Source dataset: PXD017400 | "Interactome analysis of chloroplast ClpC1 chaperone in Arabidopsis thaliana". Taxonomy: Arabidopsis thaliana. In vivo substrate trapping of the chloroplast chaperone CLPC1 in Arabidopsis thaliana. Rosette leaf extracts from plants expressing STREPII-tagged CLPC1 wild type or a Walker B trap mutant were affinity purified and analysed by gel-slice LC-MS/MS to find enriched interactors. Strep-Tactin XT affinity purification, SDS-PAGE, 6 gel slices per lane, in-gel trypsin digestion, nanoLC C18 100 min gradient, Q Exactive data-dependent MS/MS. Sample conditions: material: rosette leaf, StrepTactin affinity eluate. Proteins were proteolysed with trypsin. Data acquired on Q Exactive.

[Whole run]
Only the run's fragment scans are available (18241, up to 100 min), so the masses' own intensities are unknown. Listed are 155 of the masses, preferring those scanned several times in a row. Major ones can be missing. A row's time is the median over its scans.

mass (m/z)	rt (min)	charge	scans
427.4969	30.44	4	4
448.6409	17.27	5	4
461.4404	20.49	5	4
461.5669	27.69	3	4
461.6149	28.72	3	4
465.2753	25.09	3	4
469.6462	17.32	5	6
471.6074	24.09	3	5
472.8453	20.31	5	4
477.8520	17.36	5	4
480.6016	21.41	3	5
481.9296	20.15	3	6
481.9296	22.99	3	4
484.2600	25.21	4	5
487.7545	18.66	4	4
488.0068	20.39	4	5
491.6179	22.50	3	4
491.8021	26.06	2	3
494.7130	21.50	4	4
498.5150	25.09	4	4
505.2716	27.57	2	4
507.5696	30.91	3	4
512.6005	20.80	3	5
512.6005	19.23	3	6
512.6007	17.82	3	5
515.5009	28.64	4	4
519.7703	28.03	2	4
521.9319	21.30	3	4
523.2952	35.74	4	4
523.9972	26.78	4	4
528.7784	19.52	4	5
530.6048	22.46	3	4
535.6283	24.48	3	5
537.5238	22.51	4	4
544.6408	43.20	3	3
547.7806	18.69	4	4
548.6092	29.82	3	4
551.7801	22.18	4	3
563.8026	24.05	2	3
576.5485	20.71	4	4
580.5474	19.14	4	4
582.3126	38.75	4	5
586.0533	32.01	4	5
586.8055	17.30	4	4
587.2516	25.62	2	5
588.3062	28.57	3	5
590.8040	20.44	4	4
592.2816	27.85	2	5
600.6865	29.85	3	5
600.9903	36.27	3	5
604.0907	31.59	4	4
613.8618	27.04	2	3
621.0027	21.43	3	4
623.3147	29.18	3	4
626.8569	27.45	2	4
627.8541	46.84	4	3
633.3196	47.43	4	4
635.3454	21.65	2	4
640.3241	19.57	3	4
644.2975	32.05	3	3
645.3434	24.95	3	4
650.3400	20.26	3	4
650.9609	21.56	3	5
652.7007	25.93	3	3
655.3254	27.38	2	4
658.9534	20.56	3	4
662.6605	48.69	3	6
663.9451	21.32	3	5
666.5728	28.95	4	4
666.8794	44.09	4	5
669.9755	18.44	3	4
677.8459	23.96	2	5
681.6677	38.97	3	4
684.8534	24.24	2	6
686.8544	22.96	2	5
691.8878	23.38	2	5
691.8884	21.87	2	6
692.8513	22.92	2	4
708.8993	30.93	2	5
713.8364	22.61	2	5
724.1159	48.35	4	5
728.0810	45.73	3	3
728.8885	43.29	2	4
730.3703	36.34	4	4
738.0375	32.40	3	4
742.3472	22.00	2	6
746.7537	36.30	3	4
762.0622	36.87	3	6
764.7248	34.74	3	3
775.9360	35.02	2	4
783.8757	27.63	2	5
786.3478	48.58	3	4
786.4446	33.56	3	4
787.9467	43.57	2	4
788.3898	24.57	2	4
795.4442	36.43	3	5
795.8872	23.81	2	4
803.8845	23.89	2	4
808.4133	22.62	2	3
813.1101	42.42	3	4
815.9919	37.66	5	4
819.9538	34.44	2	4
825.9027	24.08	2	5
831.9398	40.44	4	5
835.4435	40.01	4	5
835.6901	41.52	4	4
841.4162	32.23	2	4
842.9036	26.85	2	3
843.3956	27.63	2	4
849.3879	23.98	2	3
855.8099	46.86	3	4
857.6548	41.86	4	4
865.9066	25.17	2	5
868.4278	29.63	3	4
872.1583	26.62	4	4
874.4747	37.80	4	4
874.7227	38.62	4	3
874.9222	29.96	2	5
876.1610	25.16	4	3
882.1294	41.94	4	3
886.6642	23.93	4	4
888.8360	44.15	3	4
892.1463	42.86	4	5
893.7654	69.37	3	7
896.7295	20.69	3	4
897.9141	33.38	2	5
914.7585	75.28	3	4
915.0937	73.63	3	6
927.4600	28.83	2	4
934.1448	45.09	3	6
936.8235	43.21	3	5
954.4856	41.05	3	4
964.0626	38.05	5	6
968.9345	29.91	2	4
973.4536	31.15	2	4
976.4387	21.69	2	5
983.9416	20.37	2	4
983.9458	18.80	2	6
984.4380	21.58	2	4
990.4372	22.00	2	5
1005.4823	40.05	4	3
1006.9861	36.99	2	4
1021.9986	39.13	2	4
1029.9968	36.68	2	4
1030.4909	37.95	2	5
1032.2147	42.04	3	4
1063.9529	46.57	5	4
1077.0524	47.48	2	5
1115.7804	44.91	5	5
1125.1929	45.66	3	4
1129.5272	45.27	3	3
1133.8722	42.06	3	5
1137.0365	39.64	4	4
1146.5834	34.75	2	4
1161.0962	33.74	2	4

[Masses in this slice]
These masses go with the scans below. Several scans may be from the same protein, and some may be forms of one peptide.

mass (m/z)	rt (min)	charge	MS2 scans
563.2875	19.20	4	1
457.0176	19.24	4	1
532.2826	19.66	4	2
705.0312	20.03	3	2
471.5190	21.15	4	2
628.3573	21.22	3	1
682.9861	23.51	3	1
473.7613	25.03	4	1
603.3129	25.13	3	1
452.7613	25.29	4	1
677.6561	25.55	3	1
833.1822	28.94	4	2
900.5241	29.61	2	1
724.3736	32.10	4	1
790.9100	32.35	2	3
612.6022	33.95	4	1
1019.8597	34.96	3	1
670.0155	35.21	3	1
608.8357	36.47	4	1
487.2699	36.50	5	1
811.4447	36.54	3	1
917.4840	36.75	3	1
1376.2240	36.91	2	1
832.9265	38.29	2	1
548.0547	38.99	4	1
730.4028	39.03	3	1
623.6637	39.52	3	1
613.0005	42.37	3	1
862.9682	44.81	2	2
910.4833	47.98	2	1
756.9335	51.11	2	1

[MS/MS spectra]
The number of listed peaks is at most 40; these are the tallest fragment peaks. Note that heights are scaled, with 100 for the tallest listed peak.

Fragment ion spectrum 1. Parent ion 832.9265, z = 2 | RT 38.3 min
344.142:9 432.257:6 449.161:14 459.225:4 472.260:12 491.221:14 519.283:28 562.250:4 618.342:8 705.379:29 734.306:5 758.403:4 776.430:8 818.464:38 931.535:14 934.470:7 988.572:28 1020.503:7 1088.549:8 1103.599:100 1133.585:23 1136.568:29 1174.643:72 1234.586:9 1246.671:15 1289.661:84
Explained peaks:
- b4+, 491.221
- y5+, 519.283
- b5+, 562.250
- y6+, 618.342
- y7+, 705.379
- b7+, 734.306
- y8+, 818.464
- y9+, 931.535
- y10+, 988.572
- y11+, 1103.599
- y12+, 1174.643
- y13+, 1289.661
Match: FDIDAN[Deamidated]GILSVSAVDK
Estimated probability: 0.99
Protein: Heat shock 70 kDa protein 6, chloroplastic (HSP70-6, Q9STW6)

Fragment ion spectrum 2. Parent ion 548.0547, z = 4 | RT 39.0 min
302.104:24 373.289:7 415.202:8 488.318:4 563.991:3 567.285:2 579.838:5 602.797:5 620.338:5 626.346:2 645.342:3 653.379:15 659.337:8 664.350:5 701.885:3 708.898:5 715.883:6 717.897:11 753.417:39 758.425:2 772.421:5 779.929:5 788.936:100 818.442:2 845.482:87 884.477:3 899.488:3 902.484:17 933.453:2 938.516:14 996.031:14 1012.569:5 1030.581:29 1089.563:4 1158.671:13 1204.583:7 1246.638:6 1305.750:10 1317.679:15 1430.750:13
Explained peaks:
- DWL internal, 415.202
- y15+++, 563.991
- y10++, 579.838
- y11++, 653.379
- y17+++, 664.350
- b12++, 701.885
- y12-H2O++, 708.898
- y12++, 717.897
- y13++, 753.417
- y14-H2O++, 779.929
- y14++, 788.936
- y15++, 845.482
- y8-H2O+, 884.477
- y8+, 902.484
- y16++, 938.516
- y17++, 996.031
- y9-H2O+, 1012.569
- y9+, 1030.581
- y10+, 1158.671
- y11+, 1305.750
Match: VVDWLAAEFKKDEGIDLLK
Estimated probability: 0.99
Protein: Heat shock 70 kDa protein 6, chloroplastic (HSP70-6, Q9STW6)

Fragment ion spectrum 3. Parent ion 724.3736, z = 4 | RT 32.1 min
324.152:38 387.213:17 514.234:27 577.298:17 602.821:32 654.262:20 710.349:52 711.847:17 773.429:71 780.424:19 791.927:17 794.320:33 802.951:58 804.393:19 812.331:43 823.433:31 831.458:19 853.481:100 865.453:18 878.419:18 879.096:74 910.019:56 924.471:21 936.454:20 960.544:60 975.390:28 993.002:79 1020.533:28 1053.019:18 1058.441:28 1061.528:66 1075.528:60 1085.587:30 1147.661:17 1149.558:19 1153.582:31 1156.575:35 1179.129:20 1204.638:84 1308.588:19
Explained peaks:
- b2+, 324.152
- y7++, 387.213
- PAMVD internal, 514.234
- b5+, 654.262
- y7+, 773.429
- b7-H2O+, 794.320
- y15++, 802.951
- b7+, 812.331
- y16++, 853.481
- b24+++, 879.096
- y17++, 910.019
- b17++, 936.454
- y18++, 960.544
- b8+, 975.390
- b18++, 993.002
- b19-NH3++, 1053.019
- b9-H2O+, 1058.441
- b19++, 1061.528
- y20++, 1085.587
Match: HWSQDASYTLTSIGRPAIHPAMVDLK
Estimated probability: 0.90
Protein: Pyrophosphate--fructose 6-phosphate 1-phosphotransferase subunit alpha 1 (PFP-ALPHA1, Q9SYP2)

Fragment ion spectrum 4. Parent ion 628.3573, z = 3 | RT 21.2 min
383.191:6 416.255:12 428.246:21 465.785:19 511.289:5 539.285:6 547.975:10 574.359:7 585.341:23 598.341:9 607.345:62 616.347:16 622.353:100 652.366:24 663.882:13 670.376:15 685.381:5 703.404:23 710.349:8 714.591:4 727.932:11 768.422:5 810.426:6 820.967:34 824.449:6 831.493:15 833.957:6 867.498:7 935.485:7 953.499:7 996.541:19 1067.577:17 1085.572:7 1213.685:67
Explained peaks:
- PGEV internal, 383.191
- y7++, 416.255
- y4-H2O+, 428.246
- y8++, 465.785
- PGEVK internal, 511.289
- b5-H2O+, 539.285
- y5+, 574.359
- y16+++, 585.341
- y11-H2O++, 598.341
- y11++, 607.345
- precursor-H2O+++, 622.353
- b6-H2O+, 652.366
- y12++, 663.882
- b6+, 670.376
- y6-H2O+, 685.381
- y6+, 703.404
- y13++, 727.932
- y15++, 820.967
- b8+, 824.449
- y7+, 831.493
- b9-H2O+, 935.485
- b9+, 953.499
- y11+, 1213.685
Match: ELGEKIPGEVKEKVEAK
Estimated probability: 0.99
Protein: Heat shock 70 kDa protein 6, chloroplastic (HSP70-6, Q9STW6)

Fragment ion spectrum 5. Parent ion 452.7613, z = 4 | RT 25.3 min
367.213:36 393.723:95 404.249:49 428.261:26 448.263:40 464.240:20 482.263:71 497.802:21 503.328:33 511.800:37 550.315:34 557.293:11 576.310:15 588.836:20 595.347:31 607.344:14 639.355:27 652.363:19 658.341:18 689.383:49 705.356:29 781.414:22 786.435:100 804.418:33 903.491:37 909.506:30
Explained peaks:
- y7++, 393.723
- y3+, 404.249
- precursor-H2O++++, 448.263
- b4+, 482.263
- y4+, 503.328
- b9++, 511.800
- b11++, 588.836
- b5+, 595.347
- y11++, 607.344
- b6+, 652.363
- y6+, 689.383
- b7+, 781.414
- y7+, 786.435
- b8+, 909.506
Match: [Gln->pyro-Glu]-QLKELGEKIPGEVKEK
Estimated probability: 0.99
Protein: Heat shock 70 kDa protein 6, chloroplastic (HSP70-6, Q9STW6)

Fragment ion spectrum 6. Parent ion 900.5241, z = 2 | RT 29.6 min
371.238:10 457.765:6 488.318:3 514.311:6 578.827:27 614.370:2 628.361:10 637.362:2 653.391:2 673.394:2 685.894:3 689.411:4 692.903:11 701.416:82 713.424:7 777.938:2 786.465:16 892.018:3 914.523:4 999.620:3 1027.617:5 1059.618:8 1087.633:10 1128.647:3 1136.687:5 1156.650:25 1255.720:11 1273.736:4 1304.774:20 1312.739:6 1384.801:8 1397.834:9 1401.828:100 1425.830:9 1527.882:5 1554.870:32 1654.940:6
Explained peaks:
- b9-NH3++, 457.765
- y13-NH3++, 692.903
- y13++, 701.416
- y6+, 713.424
- b15++, 777.938
- y15++, 786.465
- precursor-NH3++, 892.018
- b9-NH3+, 914.523
- b11+, 1087.633
- y10+, 1136.687
- y12+, 1304.774
- b13+, 1312.739
- y13-NH3+, 1384.801
- a14+, 1397.834
- y13+, 1401.828
- b14+, 1425.830
- b15+, 1554.870
Match: LDGIPPAPR[Methyl]GVPQIEVK
Estimated probability: 0.85
Other possibilities: none of these (0.15)
Protein: Heat shock 70 kDa protein 6, chloroplastic (HSP70-6, Q9STW6) (or a close relative)

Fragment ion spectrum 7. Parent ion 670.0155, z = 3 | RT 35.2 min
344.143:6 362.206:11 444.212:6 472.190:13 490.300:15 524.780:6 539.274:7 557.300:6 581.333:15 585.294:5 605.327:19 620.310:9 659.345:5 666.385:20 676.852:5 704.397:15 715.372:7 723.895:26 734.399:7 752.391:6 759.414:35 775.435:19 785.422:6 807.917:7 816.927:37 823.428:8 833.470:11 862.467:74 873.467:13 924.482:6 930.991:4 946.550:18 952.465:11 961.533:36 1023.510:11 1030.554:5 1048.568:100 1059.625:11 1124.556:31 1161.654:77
Against scan 1, this peptide measures about 343.19 Da heavier. Shifted by that mass: that scan's y5+ to 862.467 (y9+ here), y6+ to 961.533 (y10+ here), y7+ to 1048.568 (y11+ here), y8+ to 1161.654 (y12+ here).
Explained peaks:
- y4+, 362.206
- y5+, 490.300
- y11++, 524.780
- y12++, 581.333
- y6+, 605.327
- y14++, 666.385
- y7+, 704.397
- y15++, 723.895
- y16++, 759.414
- y8+, 775.435
- y17-H2O++, 807.917
- y17++, 816.927
- y9+, 862.467
- y18++, 873.467
- y19++, 930.991
- y10+, 961.533
- y11-H2O+, 1030.554
- y11+, 1048.568
- y12+, 1161.654
Match: FDIDAN[Deamidated]GILSVSAVDKGTGK
Estimated probability: 0.99
Protein: Heat shock 70 kDa protein 6, chloroplastic (HSP70-6, Q9STW6)

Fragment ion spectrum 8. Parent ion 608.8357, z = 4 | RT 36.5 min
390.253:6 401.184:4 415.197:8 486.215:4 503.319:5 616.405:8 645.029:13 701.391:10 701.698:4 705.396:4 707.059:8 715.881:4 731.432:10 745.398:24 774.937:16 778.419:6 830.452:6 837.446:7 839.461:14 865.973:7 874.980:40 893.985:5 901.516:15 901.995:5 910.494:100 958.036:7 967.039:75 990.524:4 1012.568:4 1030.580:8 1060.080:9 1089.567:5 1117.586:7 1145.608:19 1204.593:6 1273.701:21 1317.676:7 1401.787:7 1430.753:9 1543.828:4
Relative to scan 2, the neutral mass is about 243.12 Da heavier. Shifted by that mass, divided by the ion's charge: that scan's y8+ to 1145.608 (y10+ here), y9+ to 1273.701 (y11+ here), y10+ to 1401.787 (y12+ here), y11++ to 774.937 (y13++ here), y12++ to 839.461 (y14++ here).
Explained peaks:
- VDW internal, 401.184
- DWL internal, 415.197
- y4+, 503.319
- y5+, 616.405
- y17+++, 645.029
- y18+++, 707.059
- y6+, 731.432
- y19+++, 745.398
- y13++, 774.937
- y20+++, 778.419
- y14-H2O++, 830.452
- y14++, 839.461
- y15-H2O++, 865.973
- y15++, 874.980
- y16++, 910.494
- y17-H2O++, 958.036
- y17++, 967.039
- y9-H2O+, 1012.568
- y9+, 1030.580
- y18++, 1060.080
- y19++, 1117.586
- y10+, 1145.608
- y11+, 1273.701
- y12+, 1401.787
Match: VVDWLAAEFKKDEGIDLLKDK
Estimated probability: 0.99
Protein: Heat shock 70 kDa protein 6, chloroplastic (HSP70-6, Q9STW6)

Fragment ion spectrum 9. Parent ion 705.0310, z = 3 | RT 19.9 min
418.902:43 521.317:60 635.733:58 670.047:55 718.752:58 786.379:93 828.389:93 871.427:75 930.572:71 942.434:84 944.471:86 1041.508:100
Explained peaks:
- b13++, 786.379
- b7+, 828.389
- y15-NH3++, 871.427
- b8+, 942.434
- y8+, 944.471
- b9+, 1041.508
Match: VVRDENN[Deamidated]NVKLEC[Carbamidomethyl]PAINK
Estimated probability: 0.65
Other possibilities: VVRDEN[Deamidated]NNVKLEC[Carbamidomethyl]PAINK (0.15); none of these (0.20)
The fragments leave the site open.
Protein: Heat shock 70 kDa protein 6, chloroplastic (HSP70-6, Q9STW6), if the peptide is right

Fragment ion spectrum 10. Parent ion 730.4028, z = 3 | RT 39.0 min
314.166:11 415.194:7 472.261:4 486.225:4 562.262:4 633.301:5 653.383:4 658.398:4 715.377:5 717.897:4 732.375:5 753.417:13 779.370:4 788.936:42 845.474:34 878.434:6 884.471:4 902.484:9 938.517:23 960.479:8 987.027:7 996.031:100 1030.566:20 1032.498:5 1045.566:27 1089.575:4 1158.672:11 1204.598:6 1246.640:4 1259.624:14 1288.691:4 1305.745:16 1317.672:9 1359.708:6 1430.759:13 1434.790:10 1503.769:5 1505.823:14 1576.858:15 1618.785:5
Same neutral mass as scan 2, in a different charge state and at about the same time. Recurring here: scan 2's y11+, y11++, y12++, y13++, y14++, y15++, y16++ and y17++.
Explained peaks:
- y11++, 653.383
- y12++, 717.897
- y13++, 753.417
- y14++, 788.936
- y15++, 845.474
- y8-H2O+, 884.471
- y8+, 902.484
- y16++, 938.517
- y17-H2O++, 987.027
- y17++, 996.031
- y18++, 1045.566
- y10+, 1158.672
- y11+, 1305.745
- y12+, 1434.790
- y13+, 1505.823
- y14+, 1576.858
Match: VVDWLAAEFKKDEGIDLLK
Estimated probability: 0.99
Protein: Heat shock 70 kDa protein 6, chloroplastic (HSP70-6, Q9STW6)

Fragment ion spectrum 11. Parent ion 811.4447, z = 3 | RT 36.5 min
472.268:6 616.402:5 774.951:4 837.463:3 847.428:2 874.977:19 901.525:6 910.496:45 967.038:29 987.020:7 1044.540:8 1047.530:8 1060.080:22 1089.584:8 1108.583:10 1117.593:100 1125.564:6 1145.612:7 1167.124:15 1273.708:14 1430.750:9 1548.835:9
Same neutral mass as scan 8, in a different charge state and at about the same time. Shared peaks include scan 8's y5+, y10+, y11+, y15++, y16++, y17++, y18++ and y19++.
Explained peaks:
- y5+, 616.402
- y15++, 874.977
- y8+, 901.525
- y16++, 910.496
- y17++, 967.038
- y18++, 1060.080
- y19-H2O++, 1108.583
- y19++, 1117.593
- y10+, 1145.612
- y20++, 1167.124
- y11+, 1273.708
Match: VVDWLAAEFKKDEGIDLLKDK
Estimated probability: 0.99
Protein: Heat shock 70 kDa protein 6, chloroplastic (HSP70-6, Q9STW6)

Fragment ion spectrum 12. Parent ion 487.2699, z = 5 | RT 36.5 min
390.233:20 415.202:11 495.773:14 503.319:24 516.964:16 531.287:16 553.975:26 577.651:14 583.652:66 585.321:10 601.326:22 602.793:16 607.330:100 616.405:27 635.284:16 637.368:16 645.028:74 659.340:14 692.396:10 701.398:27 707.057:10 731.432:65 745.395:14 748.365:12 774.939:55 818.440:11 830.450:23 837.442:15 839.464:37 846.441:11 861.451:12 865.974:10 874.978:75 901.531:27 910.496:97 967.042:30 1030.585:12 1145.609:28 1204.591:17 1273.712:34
The same neutral mass as scan 8, at another charge and at about the same time. Recurring here: scan 8's y13++, y14++, y15++, y16++, y17++, y17+++, y18+++ and y19+++.
Explained peaks:
- y3+, 390.233
- DWL internal, 415.202
- y4+, 503.319
- y13+++, 516.964
- y15+++, 583.652
- y16+++, 607.330
- y5+, 616.405
- y17+++, 645.028
- y12-H2O++, 692.396
- y12++, 701.398
- y18+++, 707.057
- y6+, 731.432
- y19+++, 745.395
- y13++, 774.939
- y14-H2O++, 830.450
- y14++, 839.464
- y15-H2O++, 865.974
- y15++, 874.978
- y8+, 901.531
- y16++, 910.496
- y17++, 967.042
- y9+, 1030.585
- y10+, 1145.609
- y11+, 1273.712
Match: VVDWLAAEFKKDEGIDLLKDK
Estimated probability: 0.99
Protein: Heat shock 70 kDa protein 6, chloroplastic (HSP70-6, Q9STW6)

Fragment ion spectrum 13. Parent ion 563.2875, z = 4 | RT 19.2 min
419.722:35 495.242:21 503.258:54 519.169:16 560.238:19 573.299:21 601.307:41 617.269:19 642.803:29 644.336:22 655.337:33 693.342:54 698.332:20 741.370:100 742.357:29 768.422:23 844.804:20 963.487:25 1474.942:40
Explained peaks:
- y5+, 503.258
- y12++, 642.803
- b12++, 644.336
- b6+, 655.337
- y13++, 693.342
- b7+, 768.422
- y9+, 963.487
Match: KVNEPSIPTSAYHSHVPSSGR
Estimated probability: 0.90
Protein: Auxilin-related protein 1 (AUXI1, Q9SU08) (or a close relative)

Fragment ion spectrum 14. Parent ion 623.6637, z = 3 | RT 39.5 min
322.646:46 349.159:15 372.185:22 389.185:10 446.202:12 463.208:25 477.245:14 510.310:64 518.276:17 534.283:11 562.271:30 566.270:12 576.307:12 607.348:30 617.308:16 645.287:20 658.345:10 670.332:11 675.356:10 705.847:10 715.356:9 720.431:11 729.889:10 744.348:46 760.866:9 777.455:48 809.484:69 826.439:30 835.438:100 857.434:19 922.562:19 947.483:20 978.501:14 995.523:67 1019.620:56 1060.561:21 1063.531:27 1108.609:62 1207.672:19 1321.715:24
Explained peaks:
- b7-H2O++, 322.646
- b8-H2O++, 372.185
- IW[Dioxidation]G internal, 389.185
- PGGHN internal, 463.208
- PGGHNV internal, 562.271
- b11-H2O++, 566.270
- y5+, 607.348
- b7-NH3+, 645.287
- y6+, 720.431
- y12++, 729.889
- b8-NH3+, 744.348
- b14-H2O++, 760.866
- y7+, 777.455
- y15-H2O++, 826.439
- y15++, 835.438
- b9-NH3+, 857.434
- y8-NH3+, 978.501
- y8+, 995.523
- y9+, 1108.609
- y10+, 1207.672
- y11+, 1321.715
Match: QAPGGHNVIW[Dioxidation]GLFEALK
Estimated probability: 0.90
Protein: Pyrophosphate--fructose 6-phosphate 1-phosphotransferase subunit alpha 1 (PFP-ALPHA1, Q9SYP2)

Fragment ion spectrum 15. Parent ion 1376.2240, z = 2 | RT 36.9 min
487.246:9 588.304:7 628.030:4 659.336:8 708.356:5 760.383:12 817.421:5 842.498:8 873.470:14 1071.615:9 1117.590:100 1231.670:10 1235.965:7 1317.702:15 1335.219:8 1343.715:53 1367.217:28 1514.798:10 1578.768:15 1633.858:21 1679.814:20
Explained peaks:
- y5+, 487.246
- y6+, 588.304
- y7+, 659.336
- b13-H2O++, 708.356
- y8+, 760.383
- b15++, 817.421
- b8+, 842.498
- y9+, 873.470
- b10+, 1071.615
- y11+, 1117.590
- y13+, 1317.702
- precursor-CH4SO++, 1343.715
- precursor-NH3++, 1367.217
- y15+, 1578.768
- b15+, 1633.858
- y16+, 1679.814
Match: AKIELSSLTQTNM[Oxidation]SLPFITATADGPK as its M+1 isotope
Estimated probability: 0.90
Protein: Heat shock 70 kDa protein 6, chloroplastic (HSP70-6, Q9STW6) (or a close relative)

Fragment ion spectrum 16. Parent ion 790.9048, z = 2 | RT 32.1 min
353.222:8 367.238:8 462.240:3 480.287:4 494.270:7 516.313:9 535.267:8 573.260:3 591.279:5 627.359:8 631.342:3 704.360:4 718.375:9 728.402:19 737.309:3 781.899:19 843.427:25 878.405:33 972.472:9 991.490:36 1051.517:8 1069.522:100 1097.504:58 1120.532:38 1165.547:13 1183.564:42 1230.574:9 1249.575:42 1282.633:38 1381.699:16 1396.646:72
Explained peaks:
- y4+, 480.287
- b5-H2O+, 494.270
- y9++, 535.267
- y5+, 627.359
- y6+, 728.402
- precursor-H2O++, 781.899
- y7+, 843.427
- y8+, 972.472
- y9-H2O+, 1051.517
- y9+, 1069.522
- y10-H2O+, 1165.547
- y10+, 1183.564
- b11-H2O+, 1230.574
- y11+, 1282.633
- y12+, 1381.699
Match: QAVVNPEN[Deamidated]TFFSVK
Estimated probability: 0.99
Protein: Heat shock 70 kDa protein 6, chloroplastic (HSP70-6, Q9STW6) (or a close relative)

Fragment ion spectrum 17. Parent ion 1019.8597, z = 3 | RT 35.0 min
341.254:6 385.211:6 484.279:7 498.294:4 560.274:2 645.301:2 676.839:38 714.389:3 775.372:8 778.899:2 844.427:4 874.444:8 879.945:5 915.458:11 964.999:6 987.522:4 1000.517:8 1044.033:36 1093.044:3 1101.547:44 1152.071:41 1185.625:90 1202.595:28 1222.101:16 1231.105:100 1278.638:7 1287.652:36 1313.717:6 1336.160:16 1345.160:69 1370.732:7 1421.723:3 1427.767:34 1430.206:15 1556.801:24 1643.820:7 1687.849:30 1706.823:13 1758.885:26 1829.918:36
Explained peaks:
- VGID internal, 385.211
- b5+, 484.279
- y5+, 560.274
- y14++, 714.389
- y7+, 775.372
- y15++, 778.899
- y16++, 844.427
- y8+, 874.444
- y17++, 879.945
- y18++, 915.458
- y19++, 964.999
- y9+, 987.522
- y20++, 1000.517
- y21++, 1044.033
- y22-NH3++, 1093.044
- y22++, 1101.547
- y23++, 1152.071
- y11+, 1185.625
- y24++, 1202.595
- y25-H2O++, 1222.101
- y25++, 1231.105
- y26-H2O++, 1278.638
- y26++, 1287.652
- y12+, 1313.717
- y27-H2O++, 1336.160
- y27++, 1345.160
- b15+, 1370.732
- y14+, 1427.767
- y29++, 1430.206
- y15+, 1556.801
- y17+, 1758.885
- y18+, 1829.918
Match: VVGIDLGTTN[Deamidated]SAVAAMEGGKPTIVTNAEGQR
Estimated probability: 0.99
Protein: Heat shock 70 kDa protein 6, chloroplastic (HSP70-6, Q9STW6) (or a close relative)

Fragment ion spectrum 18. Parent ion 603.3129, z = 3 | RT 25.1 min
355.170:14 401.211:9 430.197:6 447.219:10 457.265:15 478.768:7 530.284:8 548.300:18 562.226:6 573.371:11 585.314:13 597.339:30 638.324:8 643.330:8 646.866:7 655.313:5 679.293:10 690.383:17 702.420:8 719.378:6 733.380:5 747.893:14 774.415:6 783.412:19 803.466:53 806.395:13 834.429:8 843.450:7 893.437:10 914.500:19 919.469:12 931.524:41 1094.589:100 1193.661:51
Explained peaks:
- y7-H2O++, 457.265
- y4+, 573.371
- y9++, 597.339
- y10++, 646.866
- y11++, 690.383
- y5+, 702.420
- y12++, 747.893
- y13-H2O++, 774.415
- y13++, 783.412
- y6+, 803.466
- y7-NH3+, 914.500
- y7+, 931.524
- y8+, 1094.589
- y9+, 1193.661
Match: NQADSVVYQTEK[Carbamidomethyl]QLK
Estimated probability: 0.65
Other possibilities: NQADSVVYQTEKQLK[Carbamidomethyl] (0.05); none of these (0.30)
The fragments leave the site open.
Protein: Heat shock 70 kDa protein 6, chloroplastic (HSP70-6, Q9STW6) (or a close relative), if the peptide is right

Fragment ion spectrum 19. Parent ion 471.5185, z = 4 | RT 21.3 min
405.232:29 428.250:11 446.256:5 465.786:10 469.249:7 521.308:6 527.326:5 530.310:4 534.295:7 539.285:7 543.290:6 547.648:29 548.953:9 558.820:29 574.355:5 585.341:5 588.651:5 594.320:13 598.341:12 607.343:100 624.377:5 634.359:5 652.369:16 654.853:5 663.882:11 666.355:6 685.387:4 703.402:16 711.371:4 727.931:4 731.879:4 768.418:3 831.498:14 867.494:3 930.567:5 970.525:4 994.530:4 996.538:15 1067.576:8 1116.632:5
The same neutral mass as scan 4, at another charge and at about the same time. Shared peaks include scan 4's y5+, y6+, y7+, y8++, y11++, y12++, y13++ and y16+++.
Explained peaks:
- y11+++, 405.232
- y4-H2O+, 428.250
- y4+, 446.256
- y8++, 465.786
- y9-H2O++, 521.308
- y9++, 530.310
- b5-H2O+, 539.285
- y15+++, 547.648
- y10++, 558.820
- y5+, 574.355
- y16+++, 585.341
- y11-H2O++, 598.341
- y11++, 607.343
- b6-H2O+, 652.369
- y12++, 663.882
- y6-H2O+, 685.387
- y6+, 703.402
- y13++, 727.931
- y7+, 831.498
- y8+, 930.567
- y10+, 1116.632
Match: ELGEKIPGEVKEKVEAK
Estimated probability: 0.99
Protein: Heat shock 70 kDa protein 6, chloroplastic (HSP70-6, Q9STW6)

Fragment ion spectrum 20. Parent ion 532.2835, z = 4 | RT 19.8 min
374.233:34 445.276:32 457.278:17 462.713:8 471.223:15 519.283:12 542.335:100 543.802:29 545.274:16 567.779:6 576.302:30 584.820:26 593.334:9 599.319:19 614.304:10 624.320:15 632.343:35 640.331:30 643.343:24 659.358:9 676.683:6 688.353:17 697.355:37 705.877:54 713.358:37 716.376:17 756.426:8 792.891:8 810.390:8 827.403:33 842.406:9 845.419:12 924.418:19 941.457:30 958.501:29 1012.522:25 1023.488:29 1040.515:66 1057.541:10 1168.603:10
Explained peaks:
- y3+, 374.233
- y4+, 445.276
- b8-NH3++, 462.713
- b8++, 471.223
- y5+, 542.335
- y9++, 543.802
- KLEC[Propionamide] internal, 545.274
- b10-NH3++, 576.302
- y10-NH3++, 584.820
- y10++, 593.334
- b5+, 599.319
- b11-H2O++, 632.343
- b12-NH3++, 697.355
- b12++, 705.877
- b6+, 713.358
- y6+, 716.376
- b13++, 792.891
- b7-NH3+, 810.390
- b7+, 827.403
- y7+, 845.419
- b8-NH3+, 924.418
- b8+, 941.457
- y8+, 958.501
- a9+, 1012.522
- b9-NH3+, 1023.488
- b9+, 1040.515
- b10+, 1168.603
Match: VVRDENNNVKLEC[Propionamide]PAINK
Estimated probability: 0.90
Protein: Heat shock 70 kDa protein 6, chloroplastic (HSP70-6, Q9STW6)

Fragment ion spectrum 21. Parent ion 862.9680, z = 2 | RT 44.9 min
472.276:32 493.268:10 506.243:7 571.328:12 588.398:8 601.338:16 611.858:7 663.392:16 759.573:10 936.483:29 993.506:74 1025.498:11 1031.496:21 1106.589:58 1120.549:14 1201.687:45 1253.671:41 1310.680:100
Explained peaks:
- b5+, 472.276
- b6-H2O+, 601.338
- y6+, 663.392
- y9+, 936.483
- y10+, 993.506
- y11+, 1106.589
- y12+, 1253.671
- y13+, 1310.680
Match: STLLGFLGGSEGLFAQK
Estimated probability: 0.90
Protein: Pyrophosphate--fructose 6-phosphate 1-phosphotransferase subunit alpha 1 (PFP-ALPHA1, Q9SYP2)

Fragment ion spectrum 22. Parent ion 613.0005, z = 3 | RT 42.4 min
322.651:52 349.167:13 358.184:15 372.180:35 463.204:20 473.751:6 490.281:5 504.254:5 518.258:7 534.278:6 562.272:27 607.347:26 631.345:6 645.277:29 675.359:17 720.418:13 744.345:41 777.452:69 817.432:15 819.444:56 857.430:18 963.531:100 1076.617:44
Against scan 14, this peptide measures about 31.99 Da lighter. Shared peaks include scan 14's y5+ and y7+. Shifted by that mass, divided by the ion's charge: scan 14's y8+ to 963.531, y9+ to 1076.617, y15++ to 819.444.
Explained peaks:
- b7-H2O++, 322.651
- b8-H2O++, 372.180
- PGGHN internal, 463.204
- y8-NH3++, 473.751
- PGGHNV internal, 562.272
- y5+, 607.347
- b7-NH3+, 645.277
- b8-NH3+, 744.345
- y7+, 777.452
- y15++, 819.444
- b9-NH3+, 857.430
- y8+, 963.531
- y9+, 1076.617
Match: QAPGGHNVIWGLFEALK
Estimated probability: 0.90
Protein: Pyrophosphate--fructose 6-phosphate 1-phosphotransferase subunit alpha 1 (PFP-ALPHA1, Q9SYP2)

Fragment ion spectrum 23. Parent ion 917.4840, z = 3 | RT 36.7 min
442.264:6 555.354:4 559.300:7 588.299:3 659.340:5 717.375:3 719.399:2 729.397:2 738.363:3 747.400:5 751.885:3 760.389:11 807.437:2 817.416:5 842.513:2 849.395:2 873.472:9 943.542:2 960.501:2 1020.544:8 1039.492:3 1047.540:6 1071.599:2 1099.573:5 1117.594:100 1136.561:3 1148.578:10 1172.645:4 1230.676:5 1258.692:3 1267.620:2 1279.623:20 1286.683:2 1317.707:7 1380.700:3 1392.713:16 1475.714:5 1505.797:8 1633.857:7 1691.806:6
Explained peaks:
- b4+, 442.264
- b5+, 555.354
- y11++, 559.300
- y6+, 588.299
- y7+, 659.340
- b13++, 717.375
- b14-H2O++, 751.885
- y8+, 760.389
- b15++, 817.416
- b8+, 842.513
- y9+, 873.472
- b9+, 943.542
- y10+, 1020.544
- b10+, 1071.599
- y11-H2O+, 1099.573
- y11+, 1117.594
- b11+, 1172.645
- y12+, 1230.676
- y24-NH3++, 1267.620
- b12+, 1286.683
- y13+, 1317.707
- b15+, 1633.857
Match: AKIELSSLTQTNM[Oxidation]SLPFITATADGPK
Estimated probability: 0.99
Protein: Heat shock 70 kDa protein 6, chloroplastic (HSP70-6, Q9STW6) (or a close relative)

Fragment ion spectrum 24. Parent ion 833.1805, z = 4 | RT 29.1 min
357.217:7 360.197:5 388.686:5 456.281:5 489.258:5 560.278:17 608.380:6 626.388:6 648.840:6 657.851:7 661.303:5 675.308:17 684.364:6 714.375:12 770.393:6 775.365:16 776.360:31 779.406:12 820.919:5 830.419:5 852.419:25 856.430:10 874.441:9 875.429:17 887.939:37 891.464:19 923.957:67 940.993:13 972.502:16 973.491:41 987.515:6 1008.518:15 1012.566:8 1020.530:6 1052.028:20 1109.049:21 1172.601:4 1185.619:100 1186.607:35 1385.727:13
Relative to scan 17, this peptide measures about 272.14 Da heavier. Shared peaks include that scan's y5+, y7+, y8+, y9+, y11+ and y14++.
Explained peaks:
- b3+, 357.217
- y3+, 360.197
- b4+, 456.281
- y5+, 560.278
- b6-H2O+, 608.380
- b6+, 626.388
- b13-H2O++, 648.840
- b13++, 657.851
- b14-H2O++, 684.364
- y14++, 714.375
- y15-NH3++, 770.393
- y7+, 775.365
- y16++, 852.419
- y8-H2O+, 856.430
- y8+, 874.441
- y17++, 887.939
- y9+, 987.515
- y20++, 1008.518
- b10+, 1012.566
- y21++, 1052.028
- y22++, 1109.049
- y11+, 1185.619
- b14+, 1385.727
Match: EKVVGIDLGTTNSAVAAM[Oxidation]EGGKPTIVTNAEGQR
Estimated probability: 0.99
Protein: Heat shock 70 kDa protein 6, chloroplastic (HSP70-6, Q9STW6) (or a close relative)

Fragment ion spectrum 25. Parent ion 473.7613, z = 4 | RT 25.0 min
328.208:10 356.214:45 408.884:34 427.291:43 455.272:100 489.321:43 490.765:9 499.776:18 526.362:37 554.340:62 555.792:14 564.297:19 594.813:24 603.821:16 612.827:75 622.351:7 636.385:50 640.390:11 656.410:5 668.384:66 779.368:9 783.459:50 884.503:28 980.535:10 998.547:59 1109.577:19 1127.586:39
Explained peaks:
- a3+, 328.208
- y10+++, 408.884
- b4+, 455.272
- y4+, 489.321
- y8-H2O++, 490.765
- y8++, 499.776
- b5+, 554.340
- y9-NH3++, 555.792
- y9++, 564.297
- y10-H2O++, 603.821
- y10++, 612.827
- y5+, 636.385
- a6+, 640.390
- b6+, 668.384
- y6+, 783.459
- y7+, 884.503
- y8-H2O+, 980.535
- y8+, 998.547
- b10+, 1109.577
- y9+, 1127.586
Match: RQAVVNPENTFFSVKR
Estimated probability: 0.99
Protein: Heat shock 70 kDa protein 6, chloroplastic (HSP70-6, Q9STW6) (or a close relative)

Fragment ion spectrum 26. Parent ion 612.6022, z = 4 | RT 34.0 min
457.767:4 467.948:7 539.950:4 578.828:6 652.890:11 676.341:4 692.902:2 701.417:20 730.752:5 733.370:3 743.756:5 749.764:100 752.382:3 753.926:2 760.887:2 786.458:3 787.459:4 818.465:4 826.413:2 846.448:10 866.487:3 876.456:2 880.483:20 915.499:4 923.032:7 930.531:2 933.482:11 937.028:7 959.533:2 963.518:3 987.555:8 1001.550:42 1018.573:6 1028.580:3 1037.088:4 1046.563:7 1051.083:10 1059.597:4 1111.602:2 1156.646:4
Explained peaks:
- y13+++, 467.948
- y12++, 652.890
- y13-NH3++, 692.902
- y13++, 701.417
- y20+++, 730.752
- y21+++, 749.764
- y15++, 786.458
- y22+++, 787.459
- b16++, 818.465
- b8+, 876.456
- b9+, 933.482
- a10+, 1018.573
- b20-NH3++, 1028.580
- b20++, 1037.088
- b10+, 1046.563
Match: SIGSFRLDGIPPAPR[Methyl]GVPQIEVK
Estimated probability: 0.20
Other possibilities: SLGSFRLDGIPPAPR[Methyl]GVPQIEVK (0.20); none of these (0.60)
The I/L forms fit the peaks equally well.
Protein: Heat shock 70 kDa protein 6, chloroplastic (HSP70-6, Q9STW6) (or a close relative), if the peptide is right

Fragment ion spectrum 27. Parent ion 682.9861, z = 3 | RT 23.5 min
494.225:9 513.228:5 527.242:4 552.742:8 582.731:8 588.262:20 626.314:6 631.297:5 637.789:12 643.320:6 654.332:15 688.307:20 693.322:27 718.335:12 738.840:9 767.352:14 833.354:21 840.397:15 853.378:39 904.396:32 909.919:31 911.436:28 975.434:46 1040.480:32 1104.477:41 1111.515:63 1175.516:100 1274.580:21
Explained peaks:
- y10++, 552.742
- y11++, 588.262
- y5+, 631.297
- y12++, 637.789
- y6-CH4SO+, 654.332
- y6+, 718.335
- y14++, 738.840
- y15++, 767.352
- y7+, 833.354
- y8-CH4SO+, 840.397
- y17++, 853.378
- y8+, 904.396
- y18++, 909.919
- y9-CH4SO+, 911.436
- y9+, 975.434
- y10-CH4SO+, 1040.480
- y10+, 1104.477
- y11-CH4SO+, 1111.515
- y11+, 1175.516
- y12+, 1274.580
Match: VELGDGTTVAEAADSHTM[Oxidation]AR
Estimated probability: 0.99
Protein: Pyrophosphate--fructose 6-phosphate 1-phosphotransferase subunit alpha 1 (PFP-ALPHA1, Q9SYP2)

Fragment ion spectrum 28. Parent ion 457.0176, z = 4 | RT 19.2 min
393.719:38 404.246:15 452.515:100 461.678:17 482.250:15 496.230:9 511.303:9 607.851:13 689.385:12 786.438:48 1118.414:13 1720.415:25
Compared with scan 5, this peptide measures about 17.03 Da heavier. Recurring here: scan 5's y3+, y6+, y7+ and y7++.
Explained peaks:
- y7++, 393.719
- y3+, 404.246
- precursor-H2O++++, 452.515
- b9-H2O++, 511.303
- y6+, 689.385
- y7+, 786.438
Match: QLKELGEKIPGEVKEK
Estimated probability: 0.60
Other possibilities: none of these (0.40)
Protein: Heat shock 70 kDa protein 6, chloroplastic (HSP70-6, Q9STW6), if the peptide is right

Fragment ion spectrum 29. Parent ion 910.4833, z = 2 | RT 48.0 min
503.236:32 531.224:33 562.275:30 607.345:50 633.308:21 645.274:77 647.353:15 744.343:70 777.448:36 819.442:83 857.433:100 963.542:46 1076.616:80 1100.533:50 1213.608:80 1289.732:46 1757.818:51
Compared with scan 22, the neutral mass is about 17.03 Da lighter. The peaks in common include that scan's y5+, y7+, y8+, y9+ and y15++.
Explained peaks:
- a6+, 503.236
- b6+, 531.224
- PGGHNV internal, 562.275
- y5+, 607.345
- b7+, 645.274
- b8+, 744.343
- y7+, 777.448
- y15++, 819.442
- b9+, 857.433
- y8+, 963.542
- y9+, 1076.616
- b11+, 1100.533
- b12+, 1213.608
- y11+, 1289.732
Match: [Gln->pyro-Glu]-QAPGGHNVIWGLFEALK
Estimated probability: 0.99
Protein: Pyrophosphate--fructose 6-phosphate 1-phosphotransferase subunit alpha 1 (PFP-ALPHA1, Q9SYP2)

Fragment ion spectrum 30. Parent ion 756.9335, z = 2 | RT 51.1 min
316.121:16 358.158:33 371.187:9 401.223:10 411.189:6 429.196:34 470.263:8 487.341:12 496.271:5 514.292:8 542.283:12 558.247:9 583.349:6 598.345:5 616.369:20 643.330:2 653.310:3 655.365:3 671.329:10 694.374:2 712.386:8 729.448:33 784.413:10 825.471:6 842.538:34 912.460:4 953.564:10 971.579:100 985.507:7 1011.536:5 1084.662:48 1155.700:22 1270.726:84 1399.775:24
Explained peaks:
- b3+, 358.158
- b4-H2O+, 411.189
- b4+, 429.196
- LEQV internal, 470.263
- a5+, 514.292
- b5+, 542.283
- y5+, 616.369
- a6+, 643.330
- b6-H2O+, 653.310
- b6+, 671.329
- y6+, 729.448
- b7+, 784.413
- y7+, 842.538
- y8-H2O+, 953.564
- y8+, 971.579
- y9+, 1084.662
- y10+, 1155.700
- y11+, 1270.726
- y12+, 1399.775
Match: IEDAIEILEQVLK
Estimated probability: 0.99
Protein: Protein KINESIN LIGHT CHAIN-RELATED 1 (KLCR1, O81629)

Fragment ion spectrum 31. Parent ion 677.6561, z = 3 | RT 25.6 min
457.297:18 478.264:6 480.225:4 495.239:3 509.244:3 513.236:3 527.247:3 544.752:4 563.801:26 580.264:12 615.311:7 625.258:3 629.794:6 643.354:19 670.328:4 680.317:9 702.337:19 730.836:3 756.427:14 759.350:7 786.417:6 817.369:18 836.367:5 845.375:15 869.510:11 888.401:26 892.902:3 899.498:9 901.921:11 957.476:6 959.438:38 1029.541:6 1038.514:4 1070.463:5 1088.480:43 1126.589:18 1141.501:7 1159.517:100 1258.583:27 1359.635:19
Compared with scan 27, the neutral mass is about 15.99 Da lighter. Shifted by that mass: scan 27's y5+ to 615.311, y6+ to 702.337, y7+ to 817.369, y8+ to 888.401, y9+ to 959.438.
Explained peaks:
- y9++, 480.225
- y10++, 544.752
- y11++, 580.264
- y5+, 615.311
- y12++, 629.794
- y13++, 680.317
- y6+, 702.337
- y14++, 730.836
- y15++, 759.350
- y7+, 817.369
- y17-H2O++, 836.367
- y17++, 845.375
- y8+, 888.401
- y18-H2O++, 892.902
- y18++, 901.921
- y9+, 959.438
- y10-H2O+, 1070.463
- y10+, 1088.480
- y11-H2O+, 1141.501
- y11+, 1159.517
- y12+, 1258.583
- y13+, 1359.635
Match: VELGDGTTVAEAADSHTMAR
Estimated probability: 0.99
Protein: Pyrophosphate--fructose 6-phosphate 1-phosphotransferase subunit alpha 1 (PFP-ALPHA1, Q9SYP2)
Probably mixed in: NNPC[Carbamidomethyl]LIGEPGVGK/2 at m/z 677.84, with y8+ 756.427, y9+ 869.510, y10+ 1029.541, y11+ 1126.589

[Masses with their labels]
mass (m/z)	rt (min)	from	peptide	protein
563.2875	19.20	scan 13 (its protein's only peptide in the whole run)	KVNEPSIPTSAYHSHVPSSGR	AUXI1 (or a close relative) (rests on one peptide)
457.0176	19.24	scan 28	QLKELGEKIPGEVKEK (uncertain)	HSP70-6, if the peptide is right
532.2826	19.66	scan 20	VVRDENNNVKLEC[Propionamide]PAINK	HSP70-6
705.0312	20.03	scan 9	VVRDENN[Deamidated]NVKLEC[Carbamidomethyl]PAINK (uncertain)	HSP70-6, if the peptide is right
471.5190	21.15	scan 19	ELGEKIPGEVKEKVEAK	HSP70-6
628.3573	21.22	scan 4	ELGEKIPGEVKEKVEAK	HSP70-6
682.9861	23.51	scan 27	VELGDGTTVAEAADSHTM[Oxidation]AR	PFP-ALPHA1
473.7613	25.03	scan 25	RQAVVNPENTFFSVKR	HSP70-6 (or a close relative)
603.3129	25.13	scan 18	NQADSVVYQTEK[Carbamidomethyl]QLK (uncertain)	HSP70-6 (or a close relative), if the peptide is right
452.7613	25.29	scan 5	[Gln->pyro-Glu]-QLKELGEKIPGEVKEK	HSP70-6
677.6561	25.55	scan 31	VELGDGTTVAEAADSHTMAR	PFP-ALPHA1
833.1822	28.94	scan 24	EKVVGIDLGTTNSAVAAM[Oxidation]EGGKPTIVTNAEGQR	HSP70-6 (or a close relative)
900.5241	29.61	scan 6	LDGIPPAPR[Methyl]GVPQIEVK	HSP70-6 (or a close relative)
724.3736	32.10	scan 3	HWSQDASYTLTSIGRPAIHPAMVDLK	PFP-ALPHA1
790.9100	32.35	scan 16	QAVVNPEN[Deamidated]TFFSVK	HSP70-6 (or a close relative)
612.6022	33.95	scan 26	SIGSFRLDGIPPAPR[Methyl]GVPQIEVK (only a guess)	HSP70-6 (or a close relative), if the peptide is right
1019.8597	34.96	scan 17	VVGIDLGTTN[Deamidated]SAVAAMEGGKPTIVTNAEGQR	HSP70-6 (or a close relative)
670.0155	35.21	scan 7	FDIDAN[Deamidated]GILSVSAVDKGTGK	HSP70-6
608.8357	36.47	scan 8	VVDWLAAEFKKDEGIDLLKDK	HSP70-6
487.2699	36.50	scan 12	VVDWLAAEFKKDEGIDLLKDK	HSP70-6
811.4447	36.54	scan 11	VVDWLAAEFKKDEGIDLLKDK	HSP70-6
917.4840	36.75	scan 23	AKIELSSLTQTNM[Oxidation]SLPFITATADGPK	HSP70-6 (or a close relative)
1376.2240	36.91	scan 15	AKIELSSLTQTNM[Oxidation]SLPFITATADGPK as its M+1 isotope	HSP70-6 (or a close relative)
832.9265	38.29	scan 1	FDIDAN[Deamidated]GILSVSAVDK	HSP70-6
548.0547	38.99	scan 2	VVDWLAAEFKKDEGIDLLK	HSP70-6
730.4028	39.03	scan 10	VVDWLAAEFKKDEGIDLLK	HSP70-6
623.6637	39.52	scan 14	QAPGGHNVIW[Dioxidation]GLFEALK	PFP-ALPHA1
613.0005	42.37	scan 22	QAPGGHNVIWGLFEALK	PFP-ALPHA1
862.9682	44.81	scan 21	STLLGFLGGSEGLFAQK	PFP-ALPHA1
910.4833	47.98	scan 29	[Gln->pyro-Glu]-QAPGGHNVIWGLFEALK	PFP-ALPHA1
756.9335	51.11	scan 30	IEDAIEILEQVLK	KLCR1

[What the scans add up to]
- Scans 1, 2, 4, 5, 6, 7, 8, 10, 11, 12, 15, 16, 17, 19, 20, 23, 24 and 25: 13 peptides of Heat shock 70 kDa protein 6, chloroplastic (HSP70-6, Q9STW6). These scans cover residues 78-110, 132-147, 167-184, 307-327, 340-365, 530-566 and 620-639 of its 718 residues. 6 of the peptides could also come from a close relative. Scans 9, 18, 26 and 28 may belong here too.
- Scans 3, 14, 21, 22, 27, 29 and 31: 4 peptides of Pyrophosphate--fructose 6-phosphate 1-phosphotransferase subunit alpha 1 (PFP-ALPHA1, Q9SYP2). These scans cover residues 36-55, 97-113, 119-135 and 492-517 of its 614 residues.